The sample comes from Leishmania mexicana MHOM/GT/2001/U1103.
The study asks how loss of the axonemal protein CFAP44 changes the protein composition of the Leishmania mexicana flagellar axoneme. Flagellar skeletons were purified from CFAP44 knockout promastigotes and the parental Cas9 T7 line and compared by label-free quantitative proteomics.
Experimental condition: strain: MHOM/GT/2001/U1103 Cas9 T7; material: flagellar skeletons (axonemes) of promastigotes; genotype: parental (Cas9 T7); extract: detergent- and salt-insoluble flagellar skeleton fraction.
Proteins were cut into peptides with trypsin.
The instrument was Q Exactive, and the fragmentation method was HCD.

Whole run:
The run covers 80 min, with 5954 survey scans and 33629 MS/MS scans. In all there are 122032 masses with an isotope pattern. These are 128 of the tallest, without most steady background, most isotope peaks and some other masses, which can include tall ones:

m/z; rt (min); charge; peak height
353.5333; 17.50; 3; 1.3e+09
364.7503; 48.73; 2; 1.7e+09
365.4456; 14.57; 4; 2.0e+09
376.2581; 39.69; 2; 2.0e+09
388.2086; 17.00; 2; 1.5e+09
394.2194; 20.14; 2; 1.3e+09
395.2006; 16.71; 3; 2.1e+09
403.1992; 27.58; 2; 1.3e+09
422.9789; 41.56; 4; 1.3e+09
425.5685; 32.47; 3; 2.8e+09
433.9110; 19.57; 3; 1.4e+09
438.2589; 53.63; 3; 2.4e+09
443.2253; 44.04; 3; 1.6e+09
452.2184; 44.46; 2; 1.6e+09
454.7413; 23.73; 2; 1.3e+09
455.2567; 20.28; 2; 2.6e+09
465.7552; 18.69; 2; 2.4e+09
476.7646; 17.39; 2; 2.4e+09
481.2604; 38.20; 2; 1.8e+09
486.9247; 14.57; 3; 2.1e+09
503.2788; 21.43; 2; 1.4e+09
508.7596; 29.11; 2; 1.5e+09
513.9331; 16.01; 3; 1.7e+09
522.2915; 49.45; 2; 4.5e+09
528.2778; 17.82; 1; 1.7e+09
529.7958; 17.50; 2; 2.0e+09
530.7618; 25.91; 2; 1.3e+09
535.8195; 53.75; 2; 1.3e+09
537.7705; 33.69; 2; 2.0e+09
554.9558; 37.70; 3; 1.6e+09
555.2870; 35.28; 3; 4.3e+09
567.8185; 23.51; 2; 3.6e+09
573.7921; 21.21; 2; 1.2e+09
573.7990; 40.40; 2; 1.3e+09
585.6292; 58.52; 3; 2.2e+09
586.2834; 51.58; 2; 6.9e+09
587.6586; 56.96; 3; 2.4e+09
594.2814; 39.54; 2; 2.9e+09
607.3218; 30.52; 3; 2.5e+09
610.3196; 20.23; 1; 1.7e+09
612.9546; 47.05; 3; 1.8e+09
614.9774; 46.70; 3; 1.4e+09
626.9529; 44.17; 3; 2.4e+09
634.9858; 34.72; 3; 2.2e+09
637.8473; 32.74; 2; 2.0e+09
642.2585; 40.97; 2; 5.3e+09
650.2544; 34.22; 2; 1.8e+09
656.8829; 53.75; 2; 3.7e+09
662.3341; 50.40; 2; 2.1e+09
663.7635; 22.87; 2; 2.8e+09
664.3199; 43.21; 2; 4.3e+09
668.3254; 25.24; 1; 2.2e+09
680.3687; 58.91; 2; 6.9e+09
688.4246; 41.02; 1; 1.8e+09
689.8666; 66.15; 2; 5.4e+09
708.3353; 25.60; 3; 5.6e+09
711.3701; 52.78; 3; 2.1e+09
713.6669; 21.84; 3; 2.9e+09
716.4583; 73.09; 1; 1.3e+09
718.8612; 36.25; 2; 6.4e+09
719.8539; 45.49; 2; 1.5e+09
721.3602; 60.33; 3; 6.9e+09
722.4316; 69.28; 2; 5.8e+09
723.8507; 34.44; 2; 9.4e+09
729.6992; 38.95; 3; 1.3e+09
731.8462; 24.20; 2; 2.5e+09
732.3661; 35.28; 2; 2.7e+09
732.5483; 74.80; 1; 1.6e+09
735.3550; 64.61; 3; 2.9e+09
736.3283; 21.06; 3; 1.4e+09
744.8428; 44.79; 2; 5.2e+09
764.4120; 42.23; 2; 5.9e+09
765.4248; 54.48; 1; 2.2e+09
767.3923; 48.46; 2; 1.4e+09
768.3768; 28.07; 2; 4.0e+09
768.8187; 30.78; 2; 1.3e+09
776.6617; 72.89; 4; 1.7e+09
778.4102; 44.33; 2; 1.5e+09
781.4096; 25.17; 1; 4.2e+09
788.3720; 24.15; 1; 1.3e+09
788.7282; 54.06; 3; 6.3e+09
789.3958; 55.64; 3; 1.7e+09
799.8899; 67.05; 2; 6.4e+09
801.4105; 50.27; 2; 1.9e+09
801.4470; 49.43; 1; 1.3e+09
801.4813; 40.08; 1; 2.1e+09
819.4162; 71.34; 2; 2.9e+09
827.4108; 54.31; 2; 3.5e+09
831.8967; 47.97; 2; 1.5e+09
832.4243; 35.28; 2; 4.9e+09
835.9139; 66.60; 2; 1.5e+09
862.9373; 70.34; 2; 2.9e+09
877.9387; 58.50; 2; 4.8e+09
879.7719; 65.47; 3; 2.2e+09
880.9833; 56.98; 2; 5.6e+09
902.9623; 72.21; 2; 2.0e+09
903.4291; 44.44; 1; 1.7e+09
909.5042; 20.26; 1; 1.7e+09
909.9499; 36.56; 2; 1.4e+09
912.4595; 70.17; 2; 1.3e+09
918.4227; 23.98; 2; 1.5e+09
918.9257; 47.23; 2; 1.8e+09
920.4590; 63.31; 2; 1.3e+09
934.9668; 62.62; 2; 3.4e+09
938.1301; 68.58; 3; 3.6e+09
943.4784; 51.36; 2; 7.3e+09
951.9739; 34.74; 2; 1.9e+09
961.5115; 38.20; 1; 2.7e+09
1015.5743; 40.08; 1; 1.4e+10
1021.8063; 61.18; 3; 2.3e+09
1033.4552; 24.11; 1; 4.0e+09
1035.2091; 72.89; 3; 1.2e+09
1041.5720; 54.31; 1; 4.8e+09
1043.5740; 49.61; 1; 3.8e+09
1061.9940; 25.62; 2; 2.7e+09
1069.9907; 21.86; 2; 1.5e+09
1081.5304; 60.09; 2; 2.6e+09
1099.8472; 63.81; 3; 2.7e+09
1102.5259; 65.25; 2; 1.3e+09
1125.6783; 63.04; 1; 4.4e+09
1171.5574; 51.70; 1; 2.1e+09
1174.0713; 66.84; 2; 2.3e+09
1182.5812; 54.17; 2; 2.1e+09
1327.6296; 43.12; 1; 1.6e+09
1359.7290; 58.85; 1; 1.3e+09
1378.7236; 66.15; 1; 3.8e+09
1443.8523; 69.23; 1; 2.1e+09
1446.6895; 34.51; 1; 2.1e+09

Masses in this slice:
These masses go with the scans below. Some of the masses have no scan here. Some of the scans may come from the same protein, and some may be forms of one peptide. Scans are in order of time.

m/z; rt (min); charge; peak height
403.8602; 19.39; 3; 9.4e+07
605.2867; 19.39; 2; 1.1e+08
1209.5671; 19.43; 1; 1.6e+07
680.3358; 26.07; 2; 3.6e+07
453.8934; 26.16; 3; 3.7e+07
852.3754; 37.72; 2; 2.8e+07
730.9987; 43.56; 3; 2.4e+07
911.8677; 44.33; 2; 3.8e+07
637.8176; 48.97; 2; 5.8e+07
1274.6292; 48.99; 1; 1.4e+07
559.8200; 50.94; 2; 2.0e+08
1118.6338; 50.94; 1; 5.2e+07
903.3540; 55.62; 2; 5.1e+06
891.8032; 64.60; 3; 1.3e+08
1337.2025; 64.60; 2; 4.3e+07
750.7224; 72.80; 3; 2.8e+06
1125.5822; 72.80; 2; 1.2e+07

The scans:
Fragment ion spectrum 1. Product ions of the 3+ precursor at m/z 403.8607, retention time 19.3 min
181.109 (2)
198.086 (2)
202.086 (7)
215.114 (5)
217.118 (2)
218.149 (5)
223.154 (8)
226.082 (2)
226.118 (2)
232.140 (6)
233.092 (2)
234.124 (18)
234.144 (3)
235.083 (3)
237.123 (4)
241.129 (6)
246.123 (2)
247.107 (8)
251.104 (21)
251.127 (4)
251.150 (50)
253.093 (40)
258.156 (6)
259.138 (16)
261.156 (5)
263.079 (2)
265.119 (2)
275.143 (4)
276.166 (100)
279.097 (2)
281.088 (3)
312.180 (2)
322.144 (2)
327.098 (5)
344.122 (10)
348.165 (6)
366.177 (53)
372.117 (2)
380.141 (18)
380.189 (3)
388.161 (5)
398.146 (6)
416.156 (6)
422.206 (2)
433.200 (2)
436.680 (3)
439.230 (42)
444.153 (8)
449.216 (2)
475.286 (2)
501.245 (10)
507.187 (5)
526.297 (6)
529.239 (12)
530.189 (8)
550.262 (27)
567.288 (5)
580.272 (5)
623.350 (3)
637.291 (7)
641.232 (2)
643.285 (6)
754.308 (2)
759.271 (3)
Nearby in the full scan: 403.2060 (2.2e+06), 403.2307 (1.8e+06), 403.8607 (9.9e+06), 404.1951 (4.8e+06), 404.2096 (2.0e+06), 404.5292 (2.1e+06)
Potential peptides: {"IHDYNQYTR": "99%"}
Peaks accounted for: a2+ (223.154) | internal YT-CO (237.123) | internal YT-H2O (247.107) | internal DY-CO (251.104) | b2+ (251.150) | internal HD (253.093) | y2-H2O+ (258.156) | y2-NH3+ (259.138) | internal YT (265.119) | y4-H2O++ (275.143) | y2+ (276.166) | internal DY (279.097) | b5++ (322.144) | b3-H2O+ (348.165) | b3+ (366.177) | internal HDY (416.156) | y3-NH3+ (422.206) | y3+ (439.230) | a4+ (501.245) | b4+ (529.239) | y4-NH3+ (550.262) | y4+ (567.288) | b5+ (643.285) | b6-NH3+ (754.308)

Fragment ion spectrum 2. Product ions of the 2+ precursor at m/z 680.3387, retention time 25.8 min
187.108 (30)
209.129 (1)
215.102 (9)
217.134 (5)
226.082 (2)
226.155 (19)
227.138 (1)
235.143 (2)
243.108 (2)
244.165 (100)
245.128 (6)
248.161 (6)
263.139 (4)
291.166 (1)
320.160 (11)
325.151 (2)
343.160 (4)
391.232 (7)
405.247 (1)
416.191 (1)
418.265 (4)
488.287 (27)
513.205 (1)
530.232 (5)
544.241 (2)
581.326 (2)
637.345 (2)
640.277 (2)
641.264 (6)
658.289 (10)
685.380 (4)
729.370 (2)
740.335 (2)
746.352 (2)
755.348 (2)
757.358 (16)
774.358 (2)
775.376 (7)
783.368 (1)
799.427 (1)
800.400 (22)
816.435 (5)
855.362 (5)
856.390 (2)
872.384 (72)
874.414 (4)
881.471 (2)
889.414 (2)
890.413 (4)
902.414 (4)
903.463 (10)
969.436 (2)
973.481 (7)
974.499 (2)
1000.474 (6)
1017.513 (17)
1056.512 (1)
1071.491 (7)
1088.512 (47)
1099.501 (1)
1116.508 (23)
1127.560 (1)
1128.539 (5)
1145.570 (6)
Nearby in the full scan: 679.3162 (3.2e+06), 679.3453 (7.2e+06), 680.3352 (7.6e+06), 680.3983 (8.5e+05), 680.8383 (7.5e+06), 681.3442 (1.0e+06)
Potential peptides: {"DVQNSGRDPFPK": "99%"}
Peaks accounted for: a2+ (187.108) | b2+ (215.102) | internal PF-CO (217.134) | y2-H2O+ (226.155) | y2-NH3+ (227.138) | internal QN (243.108) | y2+ (244.165) | internal PF (245.128) | b3-H2O+ (325.151) | b3+ (343.160) | y3+ (391.232) | internal SGRD (416.191) | y4+ (488.287) | b5+ (544.241) | b7-NH3+ (740.335) | b7+ (757.358) | y7+ (816.435) | b8-NH3+ (855.362) | b8+ (872.384) | y8+ (903.463) | b9+ (969.436) | y9-NH3+ (1000.474) | y9+ (1017.513) | a10+ (1088.512) | b10+ (1116.508) | y10-H2O+ (1127.560) | y10-NH3+ (1128.539) | y10+ (1145.570)

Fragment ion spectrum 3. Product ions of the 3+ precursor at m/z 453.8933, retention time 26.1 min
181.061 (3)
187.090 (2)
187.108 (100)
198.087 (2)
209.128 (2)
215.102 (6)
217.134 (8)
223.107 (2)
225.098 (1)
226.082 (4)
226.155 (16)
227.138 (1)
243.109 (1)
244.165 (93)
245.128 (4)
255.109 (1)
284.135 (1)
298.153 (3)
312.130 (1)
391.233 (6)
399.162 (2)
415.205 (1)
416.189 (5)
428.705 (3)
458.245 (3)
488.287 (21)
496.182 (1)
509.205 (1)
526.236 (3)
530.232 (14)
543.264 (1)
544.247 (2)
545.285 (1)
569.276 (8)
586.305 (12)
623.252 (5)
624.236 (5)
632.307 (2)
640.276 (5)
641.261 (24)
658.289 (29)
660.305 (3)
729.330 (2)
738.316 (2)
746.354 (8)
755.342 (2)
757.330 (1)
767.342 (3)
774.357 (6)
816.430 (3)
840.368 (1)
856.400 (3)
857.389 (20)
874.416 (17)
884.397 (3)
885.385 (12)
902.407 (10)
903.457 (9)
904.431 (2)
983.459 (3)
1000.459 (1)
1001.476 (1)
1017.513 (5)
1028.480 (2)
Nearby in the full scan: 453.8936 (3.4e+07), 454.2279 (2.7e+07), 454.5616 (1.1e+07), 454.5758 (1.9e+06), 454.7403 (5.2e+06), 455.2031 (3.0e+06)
Same neutral mass as scan 2, in a different charge state and at about the same time. The peaks in common include scan 2's b2+, y2+, y3+, y4+, y7+, y8+ and y9+.
Potential peptides: {"DVQNSGRDPFPK": "99%"}
Peaks accounted for: a2+ (187.108) | b2+ (215.102) | internal PF-CO (217.134) | y2-H2O+ (226.155) | y2-NH3+ (227.138) | internal QN (243.109) | y2+ (244.165) | internal PF (245.128) | y3+ (391.233) | internal NSGR (415.205) | internal SGRD (416.189) | y4+ (488.287) | y7+ (816.430) | y8+ (903.457) | y9+ (1017.513)

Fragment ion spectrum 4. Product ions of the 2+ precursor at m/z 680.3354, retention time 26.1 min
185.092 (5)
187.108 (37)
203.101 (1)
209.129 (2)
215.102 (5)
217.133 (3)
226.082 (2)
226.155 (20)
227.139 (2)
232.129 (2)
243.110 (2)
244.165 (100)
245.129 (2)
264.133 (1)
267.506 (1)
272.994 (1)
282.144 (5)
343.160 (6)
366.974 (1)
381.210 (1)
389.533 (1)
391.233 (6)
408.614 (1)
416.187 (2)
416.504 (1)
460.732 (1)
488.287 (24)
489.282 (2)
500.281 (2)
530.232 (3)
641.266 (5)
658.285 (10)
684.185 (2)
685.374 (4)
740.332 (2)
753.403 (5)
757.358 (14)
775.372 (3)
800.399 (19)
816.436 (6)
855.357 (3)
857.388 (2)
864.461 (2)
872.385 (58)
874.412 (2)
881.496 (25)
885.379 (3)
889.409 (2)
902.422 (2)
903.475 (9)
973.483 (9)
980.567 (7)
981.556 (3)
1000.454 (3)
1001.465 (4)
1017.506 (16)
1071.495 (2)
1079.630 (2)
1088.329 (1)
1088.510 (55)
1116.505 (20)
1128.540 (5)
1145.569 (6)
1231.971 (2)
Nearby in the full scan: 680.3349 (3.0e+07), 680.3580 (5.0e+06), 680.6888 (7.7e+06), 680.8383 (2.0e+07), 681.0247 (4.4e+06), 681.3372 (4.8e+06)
The same neutral mass as scan 3, in a different charge state and at about the same time. Recurring here: scan 3's b2+, y2+, y3+, y4+, y7+, y8+ and y9+.
Potential peptides: {"DVQNSGRDPFPK": "99%"}
Peaks accounted for: a2+ (187.108) | b2+ (215.102) | internal PF-CO (217.133) | y2-H2O+ (226.155) | y2-NH3+ (227.139) | internal QN (243.110) | y2+ (244.165) | internal PF (245.129) | b3+ (343.160) | y3+ (391.233) | internal SGRD (416.187) | y4+ (488.287) | b7-NH3+ (740.332) | b7+ (757.358) | y7+ (816.436) | b8-NH3+ (855.357) | b8+ (872.385) | y8+ (903.475) | y9+ (1017.506) | a10+ (1088.510) | b10+ (1116.505) | y10-NH3+ (1128.540) | y10+ (1145.569)

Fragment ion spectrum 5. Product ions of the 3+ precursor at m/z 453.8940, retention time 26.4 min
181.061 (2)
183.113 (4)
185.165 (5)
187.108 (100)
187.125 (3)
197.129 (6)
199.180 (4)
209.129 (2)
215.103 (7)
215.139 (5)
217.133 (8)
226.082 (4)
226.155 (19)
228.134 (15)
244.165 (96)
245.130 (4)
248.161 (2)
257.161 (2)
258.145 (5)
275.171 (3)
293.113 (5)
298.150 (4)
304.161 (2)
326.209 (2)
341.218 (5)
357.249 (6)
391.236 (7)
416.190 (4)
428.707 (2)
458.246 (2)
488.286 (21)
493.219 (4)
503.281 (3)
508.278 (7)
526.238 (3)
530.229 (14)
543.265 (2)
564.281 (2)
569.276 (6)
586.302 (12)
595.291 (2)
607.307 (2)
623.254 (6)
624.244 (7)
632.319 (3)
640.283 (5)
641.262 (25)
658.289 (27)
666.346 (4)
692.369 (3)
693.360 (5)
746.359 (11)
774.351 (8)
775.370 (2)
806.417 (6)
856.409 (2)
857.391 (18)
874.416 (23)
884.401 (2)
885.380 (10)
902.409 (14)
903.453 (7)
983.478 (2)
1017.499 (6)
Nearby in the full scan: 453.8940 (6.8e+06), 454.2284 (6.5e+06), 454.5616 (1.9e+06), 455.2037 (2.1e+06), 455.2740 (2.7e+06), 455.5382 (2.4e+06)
Same precursor as scan 3 and at about the same time. Recurring here: that scan's b2+, y2+, y3+, y4+, y8+ and y9+.
Potential peptides: {"DVQNSGRDPFPK": "99%"}
Peaks accounted for: a2+ (187.108) | b2+ (215.103) | internal PF-CO (217.133) | y2-H2O+ (226.155) | internal VQ (228.134) | y2+ (244.165) | internal PF (245.130) | y3+ (391.236) | internal SGRD (416.190) | y4+ (488.286) | y10-H2O++ (564.281) | y8+ (903.453) | y9+ (1017.499)

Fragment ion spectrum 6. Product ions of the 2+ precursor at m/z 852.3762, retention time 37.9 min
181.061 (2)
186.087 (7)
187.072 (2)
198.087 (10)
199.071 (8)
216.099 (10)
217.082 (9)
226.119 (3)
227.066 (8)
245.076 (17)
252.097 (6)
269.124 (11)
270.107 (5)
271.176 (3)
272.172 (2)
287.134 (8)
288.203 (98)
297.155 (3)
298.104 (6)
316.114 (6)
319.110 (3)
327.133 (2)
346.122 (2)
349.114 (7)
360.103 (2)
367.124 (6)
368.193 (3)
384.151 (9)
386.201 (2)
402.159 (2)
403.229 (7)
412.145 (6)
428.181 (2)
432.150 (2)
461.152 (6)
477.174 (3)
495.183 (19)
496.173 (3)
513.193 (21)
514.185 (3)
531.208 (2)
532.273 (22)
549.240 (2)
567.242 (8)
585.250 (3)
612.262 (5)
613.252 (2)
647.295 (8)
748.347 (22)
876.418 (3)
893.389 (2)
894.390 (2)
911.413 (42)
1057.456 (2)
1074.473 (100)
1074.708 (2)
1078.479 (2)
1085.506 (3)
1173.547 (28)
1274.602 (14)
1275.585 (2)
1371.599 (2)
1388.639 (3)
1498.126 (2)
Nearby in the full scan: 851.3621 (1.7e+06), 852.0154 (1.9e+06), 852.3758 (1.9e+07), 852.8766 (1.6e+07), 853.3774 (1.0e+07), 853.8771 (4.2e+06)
Potential peptides: {"EDANTVYYTDEDIR": "99%"}
Peaks accounted for: internal AN (186.087) | internal DA (187.072) | internal NT-H2O (198.087) | internal NT (216.099) | a2+ (217.082) | b2-H2O+ (227.066) | b2+ (245.076) | internal ANT-H2O (269.124) | y2-NH3+ (271.176) | internal ANT (287.134) | y2+ (288.203) | b3-H2O+ (298.104) | b3+ (316.114) | internal YY (327.133) | internal DED (360.103) | y3-NH3+ (386.201) | y3+ (403.229) | b4-H2O+ (412.145) | internal YYT (428.181) | internal TDED (461.152) | b5-H2O+ (513.193) | b5-NH3+ (514.185) | b5+ (531.208) | y4+ (532.273) | b6-H2O+ (612.262) | b6-NH3+ (613.252) | y5+ (647.295) | y6+ (748.347) | y7-H2O+ (893.389) | y7-NH3+ (894.390) | y7+ (911.413) | b9+ (1057.456) | y8+ (1074.473) | y9+ (1173.547) | y10+ (1274.602) | y11-NH3+ (1371.599) | y11+ (1388.639)

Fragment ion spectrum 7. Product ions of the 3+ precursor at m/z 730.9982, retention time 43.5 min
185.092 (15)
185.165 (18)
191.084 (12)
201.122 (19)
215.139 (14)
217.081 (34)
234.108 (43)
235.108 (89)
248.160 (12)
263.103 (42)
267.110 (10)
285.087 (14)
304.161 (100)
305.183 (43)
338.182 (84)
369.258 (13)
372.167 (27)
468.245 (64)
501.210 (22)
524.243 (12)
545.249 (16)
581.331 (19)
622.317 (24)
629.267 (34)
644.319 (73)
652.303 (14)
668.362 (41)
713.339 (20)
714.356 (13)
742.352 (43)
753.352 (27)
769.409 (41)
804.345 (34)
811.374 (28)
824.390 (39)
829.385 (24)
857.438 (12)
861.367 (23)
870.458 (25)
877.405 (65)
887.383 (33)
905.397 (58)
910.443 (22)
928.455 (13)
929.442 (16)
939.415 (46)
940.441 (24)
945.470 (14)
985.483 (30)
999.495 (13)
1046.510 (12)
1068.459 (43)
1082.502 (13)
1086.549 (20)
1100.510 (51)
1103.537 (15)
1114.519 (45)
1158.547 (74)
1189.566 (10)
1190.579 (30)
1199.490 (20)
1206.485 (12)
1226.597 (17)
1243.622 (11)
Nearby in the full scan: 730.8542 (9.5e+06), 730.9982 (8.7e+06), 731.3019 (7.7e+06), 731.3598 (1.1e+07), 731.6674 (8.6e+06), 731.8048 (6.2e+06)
Potential peptides: {"VLRC(cam)DC(cam)TWDDTTSLYGTK": "99%"}
Peaks accounted for: a2+ (185.165) | y2+ (248.160) | y3+ (305.183) | b3+ (369.258) | y4+ (468.245) | internal LRC(cam)D (545.249) | y5+ (581.331) | b5+ (644.319) | y6+ (668.362) | y7+ (769.409) | b6+ (804.345) | y8+ (870.458) | a7+ (877.405) | b7-H2O+ (887.383) | b7+ (905.397) | y9+ (985.483) | y10-H2O+ (1082.502) | y10+ (1100.510)
Another precursor seems to contribute: DFMEDATQADYR (2+), giving b2+ (263.103) | y2+ (338.182) | y4+ (524.243) | y5+ (652.303) | y6+ (753.352) | y7+ (824.390) | y8+ (939.415) | y9+ (1068.459)

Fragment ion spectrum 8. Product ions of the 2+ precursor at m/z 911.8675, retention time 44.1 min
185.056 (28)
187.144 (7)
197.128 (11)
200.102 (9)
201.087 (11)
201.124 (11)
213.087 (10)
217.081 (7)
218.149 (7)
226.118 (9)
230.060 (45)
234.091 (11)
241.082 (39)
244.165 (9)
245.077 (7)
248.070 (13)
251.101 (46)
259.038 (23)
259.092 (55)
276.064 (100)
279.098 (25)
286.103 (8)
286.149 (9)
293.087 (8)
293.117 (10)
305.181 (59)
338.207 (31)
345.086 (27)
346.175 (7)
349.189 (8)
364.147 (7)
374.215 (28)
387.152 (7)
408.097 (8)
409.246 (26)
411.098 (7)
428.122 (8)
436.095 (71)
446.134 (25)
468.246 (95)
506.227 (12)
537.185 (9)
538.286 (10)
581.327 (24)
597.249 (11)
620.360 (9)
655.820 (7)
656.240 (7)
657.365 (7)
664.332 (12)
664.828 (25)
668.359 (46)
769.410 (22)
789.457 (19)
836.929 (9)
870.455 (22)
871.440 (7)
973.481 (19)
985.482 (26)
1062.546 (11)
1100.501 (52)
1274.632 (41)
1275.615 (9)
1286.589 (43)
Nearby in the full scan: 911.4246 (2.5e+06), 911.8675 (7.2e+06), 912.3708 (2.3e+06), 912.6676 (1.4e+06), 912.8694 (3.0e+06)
Compared with scan 7, this peptide measures about 368.25 Da lighter. Shared peaks include scan 7's y3+, y4+, y5+, y6+, y7+, y8+, y9+ and y10+. Moved by the same mass: that scan's b5+ to 276.064 (b2+ here), b6+ to 436.095 (b3+ here).
Potential peptides: {"C(cam)DC(cam)TWDDTTSLYGTK": "99%"}
Peaks accounted for: internal SL (201.124) | internal DT (217.081) | a2+ (248.070) | b2+ (276.064) | y3+ (305.181) | a3+ (408.097) | b3+ (436.095) | y4+ (468.246) | y5+ (581.327) | y6+ (668.359) | y7+ (769.410) | y8+ (870.455) | y9+ (985.482) | y10+ (1100.501) | y11+ (1286.589)

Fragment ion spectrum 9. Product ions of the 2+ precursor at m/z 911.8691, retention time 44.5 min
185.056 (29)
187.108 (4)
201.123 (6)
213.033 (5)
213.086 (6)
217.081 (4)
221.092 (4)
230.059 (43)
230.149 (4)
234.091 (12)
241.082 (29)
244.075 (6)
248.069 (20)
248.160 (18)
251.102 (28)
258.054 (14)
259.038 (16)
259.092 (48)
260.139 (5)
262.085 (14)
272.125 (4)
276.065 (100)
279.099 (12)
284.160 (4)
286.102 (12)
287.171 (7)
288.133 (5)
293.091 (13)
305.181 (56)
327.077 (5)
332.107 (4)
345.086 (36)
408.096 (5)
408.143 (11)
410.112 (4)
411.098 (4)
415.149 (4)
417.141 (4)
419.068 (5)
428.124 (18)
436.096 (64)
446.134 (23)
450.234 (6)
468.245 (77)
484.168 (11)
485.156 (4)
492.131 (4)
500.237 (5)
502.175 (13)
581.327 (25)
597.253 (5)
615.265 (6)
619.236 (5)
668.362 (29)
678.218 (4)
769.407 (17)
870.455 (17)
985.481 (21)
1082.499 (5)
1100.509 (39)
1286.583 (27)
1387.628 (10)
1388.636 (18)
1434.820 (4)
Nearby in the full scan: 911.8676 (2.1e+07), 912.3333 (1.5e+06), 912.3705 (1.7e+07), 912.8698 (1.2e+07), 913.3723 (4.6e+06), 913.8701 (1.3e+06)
Same precursor as scan 8 and at about the same time. Recurring here: scan 8's y4+, y5+, y6+, y7+, y8+, y9+, y10+ and y11+.
Potential peptides: {"C(cam)DC(cam)TWDDTTSLYGTK": "99%"}
Peaks accounted for: internal SL (201.123) | internal DT (217.081) | internal YG (221.092) | y2-H2O+ (230.149) | internal C(cam)T-CO (234.091) | internal C(cam)T-H2O (244.075) | a2+ (248.069) | y2+ (248.160) | b2-H2O+ (258.054) | internal TW-CO (260.139) | internal C(cam)T (262.085) | b2+ (276.065) | y3-H2O+ (287.171) | internal TW (288.133) | y3+ (305.181) | internal DDT (332.107) | a3+ (408.096) | internal WDD (417.141) | b3+ (436.096) | y4-H2O+ (450.234) | y4+ (468.245) | y5+ (581.327) | y6+ (668.362) | y7+ (769.407) | y8+ (870.455) | y9+ (985.481) | y10-H2O+ (1082.499) | y10+ (1100.509) | y11+ (1286.583) | y12+ (1387.628)

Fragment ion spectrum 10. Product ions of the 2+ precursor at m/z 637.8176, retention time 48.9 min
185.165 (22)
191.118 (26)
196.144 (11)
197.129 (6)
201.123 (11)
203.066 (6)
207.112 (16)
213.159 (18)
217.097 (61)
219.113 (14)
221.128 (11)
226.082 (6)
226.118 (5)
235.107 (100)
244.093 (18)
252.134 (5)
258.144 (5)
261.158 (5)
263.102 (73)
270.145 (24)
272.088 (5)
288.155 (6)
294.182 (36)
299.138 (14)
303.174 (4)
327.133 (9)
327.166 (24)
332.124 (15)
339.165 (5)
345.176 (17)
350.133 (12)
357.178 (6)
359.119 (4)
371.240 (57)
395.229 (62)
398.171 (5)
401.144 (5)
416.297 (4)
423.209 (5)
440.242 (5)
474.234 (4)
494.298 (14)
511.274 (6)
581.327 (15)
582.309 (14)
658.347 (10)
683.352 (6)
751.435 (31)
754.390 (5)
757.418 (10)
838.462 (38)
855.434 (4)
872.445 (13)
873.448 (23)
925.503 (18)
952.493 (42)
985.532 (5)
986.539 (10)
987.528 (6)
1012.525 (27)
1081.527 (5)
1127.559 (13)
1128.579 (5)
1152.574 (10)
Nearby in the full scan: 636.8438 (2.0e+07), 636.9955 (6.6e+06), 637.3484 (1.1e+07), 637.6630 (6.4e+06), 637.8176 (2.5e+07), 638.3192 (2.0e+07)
Potential peptides: {"FDSSSLGSVTFK": "99%"}
Peaks accounted for: internal SL (201.123) | internal DS (203.066) | a2+ (235.107) | internal SLG (258.144) | b2+ (263.102) | y2+ (294.182) | b3-H2O+ (332.124) | internal SSLG (345.176) | b3+ (350.133) | y3+ (395.229) | y4+ (494.298) | y5+ (581.327) | y7+ (751.435) | y8+ (838.462) | y9+ (925.503) | y10+ (1012.525) | y11+ (1127.559)
Another precursor seems to contribute: SSIIDVATDPVR (2+), giving b3+ (288.155) | y3+ (371.240) | y7+ (757.418) | y8+ (872.445) | y9+ (985.532)

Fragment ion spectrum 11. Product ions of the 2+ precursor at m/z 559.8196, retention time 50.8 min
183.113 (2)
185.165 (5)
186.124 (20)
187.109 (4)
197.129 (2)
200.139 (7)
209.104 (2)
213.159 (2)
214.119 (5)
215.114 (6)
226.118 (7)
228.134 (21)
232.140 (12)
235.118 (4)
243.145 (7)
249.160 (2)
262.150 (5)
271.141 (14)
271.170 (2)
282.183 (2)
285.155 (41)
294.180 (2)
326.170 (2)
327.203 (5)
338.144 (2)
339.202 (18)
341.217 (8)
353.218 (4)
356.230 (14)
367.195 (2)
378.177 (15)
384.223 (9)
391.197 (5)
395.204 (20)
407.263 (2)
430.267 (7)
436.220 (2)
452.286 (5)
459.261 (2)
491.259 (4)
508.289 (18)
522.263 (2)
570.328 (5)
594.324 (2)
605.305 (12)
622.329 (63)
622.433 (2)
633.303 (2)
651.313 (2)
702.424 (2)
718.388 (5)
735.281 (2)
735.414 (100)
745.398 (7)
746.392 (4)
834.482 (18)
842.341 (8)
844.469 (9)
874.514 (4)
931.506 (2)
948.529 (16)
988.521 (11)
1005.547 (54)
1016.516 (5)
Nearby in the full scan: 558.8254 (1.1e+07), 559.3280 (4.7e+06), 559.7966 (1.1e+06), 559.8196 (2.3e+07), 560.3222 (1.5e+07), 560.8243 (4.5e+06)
Potential peptides: {"IGNVLNLYGR": "99%"}
Peaks accounted for: internal VL-CO (185.165) | internal NV-CO (186.124) | internal LN-CO (200.139) | internal VL (213.159) | internal NV (214.119) | y2-NH3+ (215.114) | internal LN (228.134) | y2+ (232.140) | internal GNV (271.141) | b3+ (285.155) | internal NVL (327.203) | internal LNL (341.217) | a4+ (356.230) | b4-NH3+ (367.195) | y3-NH3+ (378.177) | b4+ (384.223) | internal NLY (391.197) | y3+ (395.204) | y4-NH3+ (491.259) | y4+ (508.289) | b6-NH3+ (594.324) | y5-NH3+ (605.305) | y5+ (622.329) | y6-NH3+ (718.388) | y6+ (735.414) | y7+ (834.482) | y8-NH3+ (931.506) | y8+ (948.529) | y9-NH3+ (988.521) | y9+ (1005.547)

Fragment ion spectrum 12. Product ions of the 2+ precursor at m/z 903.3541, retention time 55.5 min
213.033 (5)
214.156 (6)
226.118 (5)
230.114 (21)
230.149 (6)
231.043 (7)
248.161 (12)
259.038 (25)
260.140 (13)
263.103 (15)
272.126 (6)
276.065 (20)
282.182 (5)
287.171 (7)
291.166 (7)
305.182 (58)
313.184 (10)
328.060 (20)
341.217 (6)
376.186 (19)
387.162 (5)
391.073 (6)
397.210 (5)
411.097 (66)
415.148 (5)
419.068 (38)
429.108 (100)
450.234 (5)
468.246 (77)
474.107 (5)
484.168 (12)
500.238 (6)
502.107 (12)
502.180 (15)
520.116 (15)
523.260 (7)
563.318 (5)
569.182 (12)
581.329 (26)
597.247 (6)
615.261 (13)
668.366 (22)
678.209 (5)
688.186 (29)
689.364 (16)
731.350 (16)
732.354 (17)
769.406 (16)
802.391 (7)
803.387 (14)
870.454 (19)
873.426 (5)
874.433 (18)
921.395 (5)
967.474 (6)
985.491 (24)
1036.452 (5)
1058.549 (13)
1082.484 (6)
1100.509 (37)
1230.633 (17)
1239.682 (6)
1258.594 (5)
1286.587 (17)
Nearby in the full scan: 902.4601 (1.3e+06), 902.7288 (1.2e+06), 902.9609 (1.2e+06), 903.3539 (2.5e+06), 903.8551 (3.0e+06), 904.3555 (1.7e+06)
Relative to scan 8, this peptide measures about 17.03 Da lighter. Recurring here: that scan's y4+, y5+, y6+, y7+, y8+, y9+, y10+ and y11+. Moved by the same mass: scan 8's b2+ to 259.038, b3+ to 419.068.
Potential peptides: {"C(pyrocam)DC(cam)TWDDTTSLYGTK": "75%"}
Peaks accounted for: y2-H2O+ (230.149) | a2+ (231.043) | y2+ (248.161) | b2+ (259.038) | internal DC(cam) (276.065) | y3-H2O+ (287.171) | y3+ (305.182) | a3+ (391.073) | b3+ (419.068) | y4-H2O+ (450.234) | y4+ (468.246) | b4-H2O+ (502.107) | b4+ (520.116) | y5-H2O+ (563.318) | y5+ (581.329) | y6+ (668.366) | b5-H2O+ (688.186) | y7+ (769.406) | y8+ (870.454) | y9-H2O+ (967.474) | y9+ (985.491) | y10+ (1100.509) | y11+ (1286.587)

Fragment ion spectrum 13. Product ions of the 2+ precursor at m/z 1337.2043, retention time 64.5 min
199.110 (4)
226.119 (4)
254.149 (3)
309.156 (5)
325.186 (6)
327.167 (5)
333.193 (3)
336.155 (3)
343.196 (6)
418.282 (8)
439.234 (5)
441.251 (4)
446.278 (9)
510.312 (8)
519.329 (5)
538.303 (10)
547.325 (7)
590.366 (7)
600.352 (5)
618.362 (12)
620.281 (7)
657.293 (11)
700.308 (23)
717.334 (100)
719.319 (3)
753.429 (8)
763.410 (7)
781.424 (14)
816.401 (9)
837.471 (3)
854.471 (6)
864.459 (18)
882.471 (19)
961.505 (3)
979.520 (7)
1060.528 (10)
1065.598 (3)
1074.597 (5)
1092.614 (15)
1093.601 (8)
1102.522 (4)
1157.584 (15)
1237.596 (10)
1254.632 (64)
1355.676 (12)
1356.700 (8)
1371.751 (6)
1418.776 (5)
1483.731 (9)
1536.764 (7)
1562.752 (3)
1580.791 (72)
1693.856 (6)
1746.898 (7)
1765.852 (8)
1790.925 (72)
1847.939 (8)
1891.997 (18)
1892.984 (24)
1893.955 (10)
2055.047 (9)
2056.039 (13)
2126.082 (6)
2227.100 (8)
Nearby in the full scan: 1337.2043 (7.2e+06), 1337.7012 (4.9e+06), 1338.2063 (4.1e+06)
Potential peptides: {"KFGITAYTPIPGATPPPFVPPC(cam)STR picked at isotope +1": "99%"}
Peaks accounted for: internal TP (199.110) | internal PGA (226.119) | internal PGAT (327.167) | b3+ (333.193) | internal TAY (336.155) | internal GITA (343.196) | a4+ (418.282) | internal PPPF (439.234) | internal PPFV (441.251) | b4+ (446.278) | a5+ (519.329) | internal PPPFV (538.303) | b5+ (547.325) | a6+ (590.366) | b6-H2O+ (600.352) | b6+ (618.362) | y5+ (620.281) | y6-NH3+ (700.308) | y6+ (717.334) | a7+ (753.429) | b7-H2O+ (763.410) | b7+ (781.424) | y7+ (816.401) | b8-H2O+ (864.459) | b8+ (882.471) | b9-H2O+ (961.505) | b9+ (979.520) | y9+ (1060.528) | b10-H2O+ (1074.597) | b10+ (1092.614) | y10+ (1157.584) | y11-NH3+ (1237.596) | y11+ (1254.632) | y12+ (1355.676) | b14+ (1418.776) | y14+ (1483.731) | y15+ (1580.791) | y16+ (1693.856) | y17+ (1790.925) | y18+ (1891.997) | y19+ (2055.047) | y19+ iso1 (2056.039) | y20+ (2126.082) | y21+ (2227.100)

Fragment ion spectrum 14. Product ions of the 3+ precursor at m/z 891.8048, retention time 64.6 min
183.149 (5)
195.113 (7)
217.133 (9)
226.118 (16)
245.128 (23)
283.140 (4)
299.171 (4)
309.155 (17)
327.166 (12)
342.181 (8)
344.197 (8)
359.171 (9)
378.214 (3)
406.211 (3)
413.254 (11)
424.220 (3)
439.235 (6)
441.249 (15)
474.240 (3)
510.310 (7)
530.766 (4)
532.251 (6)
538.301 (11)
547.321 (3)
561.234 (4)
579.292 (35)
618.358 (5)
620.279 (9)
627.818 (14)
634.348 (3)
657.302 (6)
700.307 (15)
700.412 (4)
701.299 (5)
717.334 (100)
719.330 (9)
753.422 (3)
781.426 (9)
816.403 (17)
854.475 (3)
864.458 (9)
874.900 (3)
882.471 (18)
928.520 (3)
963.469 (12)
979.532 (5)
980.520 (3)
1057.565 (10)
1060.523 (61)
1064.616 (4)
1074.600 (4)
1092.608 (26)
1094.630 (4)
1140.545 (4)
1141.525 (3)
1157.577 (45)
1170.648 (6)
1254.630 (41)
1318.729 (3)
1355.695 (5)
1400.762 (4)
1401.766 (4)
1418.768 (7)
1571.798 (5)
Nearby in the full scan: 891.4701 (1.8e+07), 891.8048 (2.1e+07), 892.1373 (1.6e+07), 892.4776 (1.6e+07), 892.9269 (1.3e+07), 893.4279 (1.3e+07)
Potential peptides: {"KFGITAYTPIPGATPPPFVPPC(cam)STR picked at isotope +1": "99%"}
Peaks accounted for: internal PP (195.113) | internal PF-CO (217.133) | internal PGA (226.118) | internal PF (245.128) | internal PGAT (327.166) | internal PPF (342.181) | internal PFV (344.197) | y6++ (359.171) | internal PGATP (424.220) | internal PPPF (439.235) | internal PPFV (441.249) | y9++ (530.766) | internal PPPFV (538.301) | b5+ (547.321) | y10++ (579.292) | b6+ (618.358) | y5+ (620.279) | y11++ (627.818) | y6-NH3+ (700.307) | y6+ (717.334) | b7+ (781.426) | y7+ (816.403) | a8+ (854.475) | b8-H2O+ (864.458) | b8+ (882.471) | y8+ (963.469) | b9+ (979.532) | y9+ (1060.523) | a10+ (1064.616) | b10-H2O+ (1074.600) | b10+ (1092.608) | y10-NH3+ (1140.545) | y10+ (1157.577) | y11+ (1254.630) | b14-H2O+ (1400.762) | b14-H2O+ iso1 (1401.766) | b14+ (1418.768)

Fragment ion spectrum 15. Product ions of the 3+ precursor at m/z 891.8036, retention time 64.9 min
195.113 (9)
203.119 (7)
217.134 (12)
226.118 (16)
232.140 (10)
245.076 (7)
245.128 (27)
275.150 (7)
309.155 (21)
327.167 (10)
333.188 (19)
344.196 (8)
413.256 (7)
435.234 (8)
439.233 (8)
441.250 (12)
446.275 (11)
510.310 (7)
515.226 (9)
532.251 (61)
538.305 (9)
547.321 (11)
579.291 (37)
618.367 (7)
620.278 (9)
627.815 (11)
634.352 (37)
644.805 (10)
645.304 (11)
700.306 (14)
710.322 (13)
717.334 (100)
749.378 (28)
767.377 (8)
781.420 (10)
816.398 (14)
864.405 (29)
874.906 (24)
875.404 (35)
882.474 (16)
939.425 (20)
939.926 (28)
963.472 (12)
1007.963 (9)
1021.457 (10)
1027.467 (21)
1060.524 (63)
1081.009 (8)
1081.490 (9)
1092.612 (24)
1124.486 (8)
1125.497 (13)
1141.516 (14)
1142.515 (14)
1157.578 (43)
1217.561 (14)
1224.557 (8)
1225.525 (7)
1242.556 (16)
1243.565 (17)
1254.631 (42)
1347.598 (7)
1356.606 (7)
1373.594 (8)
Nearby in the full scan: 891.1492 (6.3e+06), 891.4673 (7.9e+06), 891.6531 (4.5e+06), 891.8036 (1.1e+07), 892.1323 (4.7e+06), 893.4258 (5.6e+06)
Potential peptides: {"KFGITAYTPIPGATPPPFVPPC(cam)STR picked at isotope +1": "99%"}
Peaks accounted for: internal PP (195.113) | internal PF-CO (217.134) | internal PGA (226.118) | internal PF (245.128) | internal PGAT (327.167) | b3+ (333.188) | internal PFV (344.196) | internal PPPF (439.233) | internal PPFV (441.250) | b4+ (446.275) | b10-NH3++ (538.305) | b5+ (547.321) | y10++ (579.291) | b6+ (618.367) | y5+ (620.278) | y11++ (627.815) | y6-NH3+ (700.306) | y6+ (717.334) | b7+ (781.420) | y7+ (816.398) | b8+ (882.474) | y8+ (963.472) | y9+ (1060.524) | b10+ (1092.612) | y10+ (1157.578) | y11+ (1254.631)

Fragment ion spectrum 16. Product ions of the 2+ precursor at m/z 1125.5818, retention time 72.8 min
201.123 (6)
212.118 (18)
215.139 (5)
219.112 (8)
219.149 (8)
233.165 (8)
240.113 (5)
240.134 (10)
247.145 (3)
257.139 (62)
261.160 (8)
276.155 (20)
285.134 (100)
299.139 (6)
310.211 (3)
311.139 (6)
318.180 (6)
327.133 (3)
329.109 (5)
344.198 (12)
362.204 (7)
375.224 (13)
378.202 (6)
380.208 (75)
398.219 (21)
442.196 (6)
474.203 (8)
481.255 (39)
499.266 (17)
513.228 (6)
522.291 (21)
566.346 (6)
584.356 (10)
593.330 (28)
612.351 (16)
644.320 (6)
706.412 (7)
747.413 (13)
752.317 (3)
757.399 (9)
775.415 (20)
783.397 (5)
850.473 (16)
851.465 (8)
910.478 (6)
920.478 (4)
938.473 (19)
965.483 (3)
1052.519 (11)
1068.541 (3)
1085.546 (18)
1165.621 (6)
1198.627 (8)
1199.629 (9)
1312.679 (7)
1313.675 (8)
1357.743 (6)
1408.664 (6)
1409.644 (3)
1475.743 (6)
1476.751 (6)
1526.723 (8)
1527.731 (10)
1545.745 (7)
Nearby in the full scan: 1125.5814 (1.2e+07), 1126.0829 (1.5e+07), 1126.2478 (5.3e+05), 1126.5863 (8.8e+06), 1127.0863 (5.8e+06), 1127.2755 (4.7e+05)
Potential peptides: {"HFLTLYYFLSDGSIAFVEK": "99%"}
Peaks accounted for: internal LS (201.123) | internal LT (215.139) | internal AF (219.112) | internal FV-CO (219.149) | internal FL-CO (233.165) | internal FV (247.145) | a2+ (257.139) | internal FL (261.160) | y2+ (276.155) | b2+ (285.134) | internal YY-CO (299.139) | internal YF (311.139) | internal AFV (318.180) | internal YY (327.133) | y3+ (375.224) | internal TLY (378.202) | b3-H2O+ (380.208) | b3+ (398.219) | internal YYF (474.203) | b4-H2O+ (481.255) | b4+ (499.266) | y4+ (522.291) | a5+ (584.356) | y5+ (593.330) | b5+ (612.351) | y6+ (706.412) | b6-H2O+ (757.399) | b6+ (775.415) | y8+ (850.473) | a7+ (910.478) | b7+ (938.473) | y10+ (1052.519) | b8+ (1085.546) | y11+ (1165.621) | b9+ (1198.627) | b9+ iso1 (1199.629) | y12+ (1312.679) | y12+ iso1 (1313.675) | y13+ (1475.743) | y13+ iso1 (1476.751) | b13-H2O+ (1526.723) | b13-H2O+ iso1 (1527.731)

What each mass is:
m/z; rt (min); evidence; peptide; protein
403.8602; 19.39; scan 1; IHDYNQYTR; DM10 domain-containing protein (E9AYY9)
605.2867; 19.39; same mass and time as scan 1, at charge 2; IHDYNQYTR; DM10 domain-containing protein (E9AYY9)
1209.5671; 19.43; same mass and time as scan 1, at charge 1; IHDYNQYTR; DM10 domain-containing protein (E9AYY9)
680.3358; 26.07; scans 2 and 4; DVQNSGRDPFPK; DM10 domain-containing protein (E9AYY9)
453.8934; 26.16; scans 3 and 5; DVQNSGRDPFPK; DM10 domain-containing protein (E9AYY9)
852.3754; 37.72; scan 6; EDANTVYYTDEDIR; DM10 domain-containing protein (E9AYY9)
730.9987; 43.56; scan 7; VLRC(cam)DC(cam)TWDDTTSLYGTK; DM10 domain-containing protein (E9AYY9)
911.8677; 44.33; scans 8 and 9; C(cam)DC(cam)TWDDTTSLYGTK; DM10 domain-containing protein (E9AYY9)
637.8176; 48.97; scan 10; FDSSSLGSVTFK; DM10 domain-containing protein (E9AYY9)
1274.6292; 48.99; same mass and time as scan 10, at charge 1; FDSSSLGSVTFK; DM10 domain-containing protein (E9AYY9)
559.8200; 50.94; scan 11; IGNVLNLYGR; DM10 domain-containing protein (E9AYY9)
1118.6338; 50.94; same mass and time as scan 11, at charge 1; IGNVLNLYGR; DM10 domain-containing protein (E9AYY9)
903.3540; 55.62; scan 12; C(pyrocam)DC(cam)TWDDTTSLYGTK (uncertain); DM10 domain-containing protein (E9AYY9), if the peptide is right
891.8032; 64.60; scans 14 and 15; KFGITAYTPIPGATPPPFVPPC(cam)STR picked at isotope +1; DM10 domain-containing protein (E9AYY9)
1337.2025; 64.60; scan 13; KFGITAYTPIPGATPPPFVPPC(cam)STR picked at isotope +1; DM10 domain-containing protein (E9AYY9)
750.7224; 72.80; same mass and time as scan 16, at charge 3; HFLTLYYFLSDGSIAFVEK; DM10 domain-containing protein (E9AYY9)
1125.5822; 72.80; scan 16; HFLTLYYFLSDGSIAFVEK; DM10 domain-containing protein (E9AYY9)

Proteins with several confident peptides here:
- Scans 1, 2, 3, 4, 5, 6, 7, 8, 9, 10, 11, 13, 14, 15 and 16: 9 peptides of DM10 domain-containing protein (LMXM_27_0870, E9AYY9). These scans cover residues 254-302, 319-354, 358-366 and 372-396 of its 756 residues. Scan 12 may belong here too.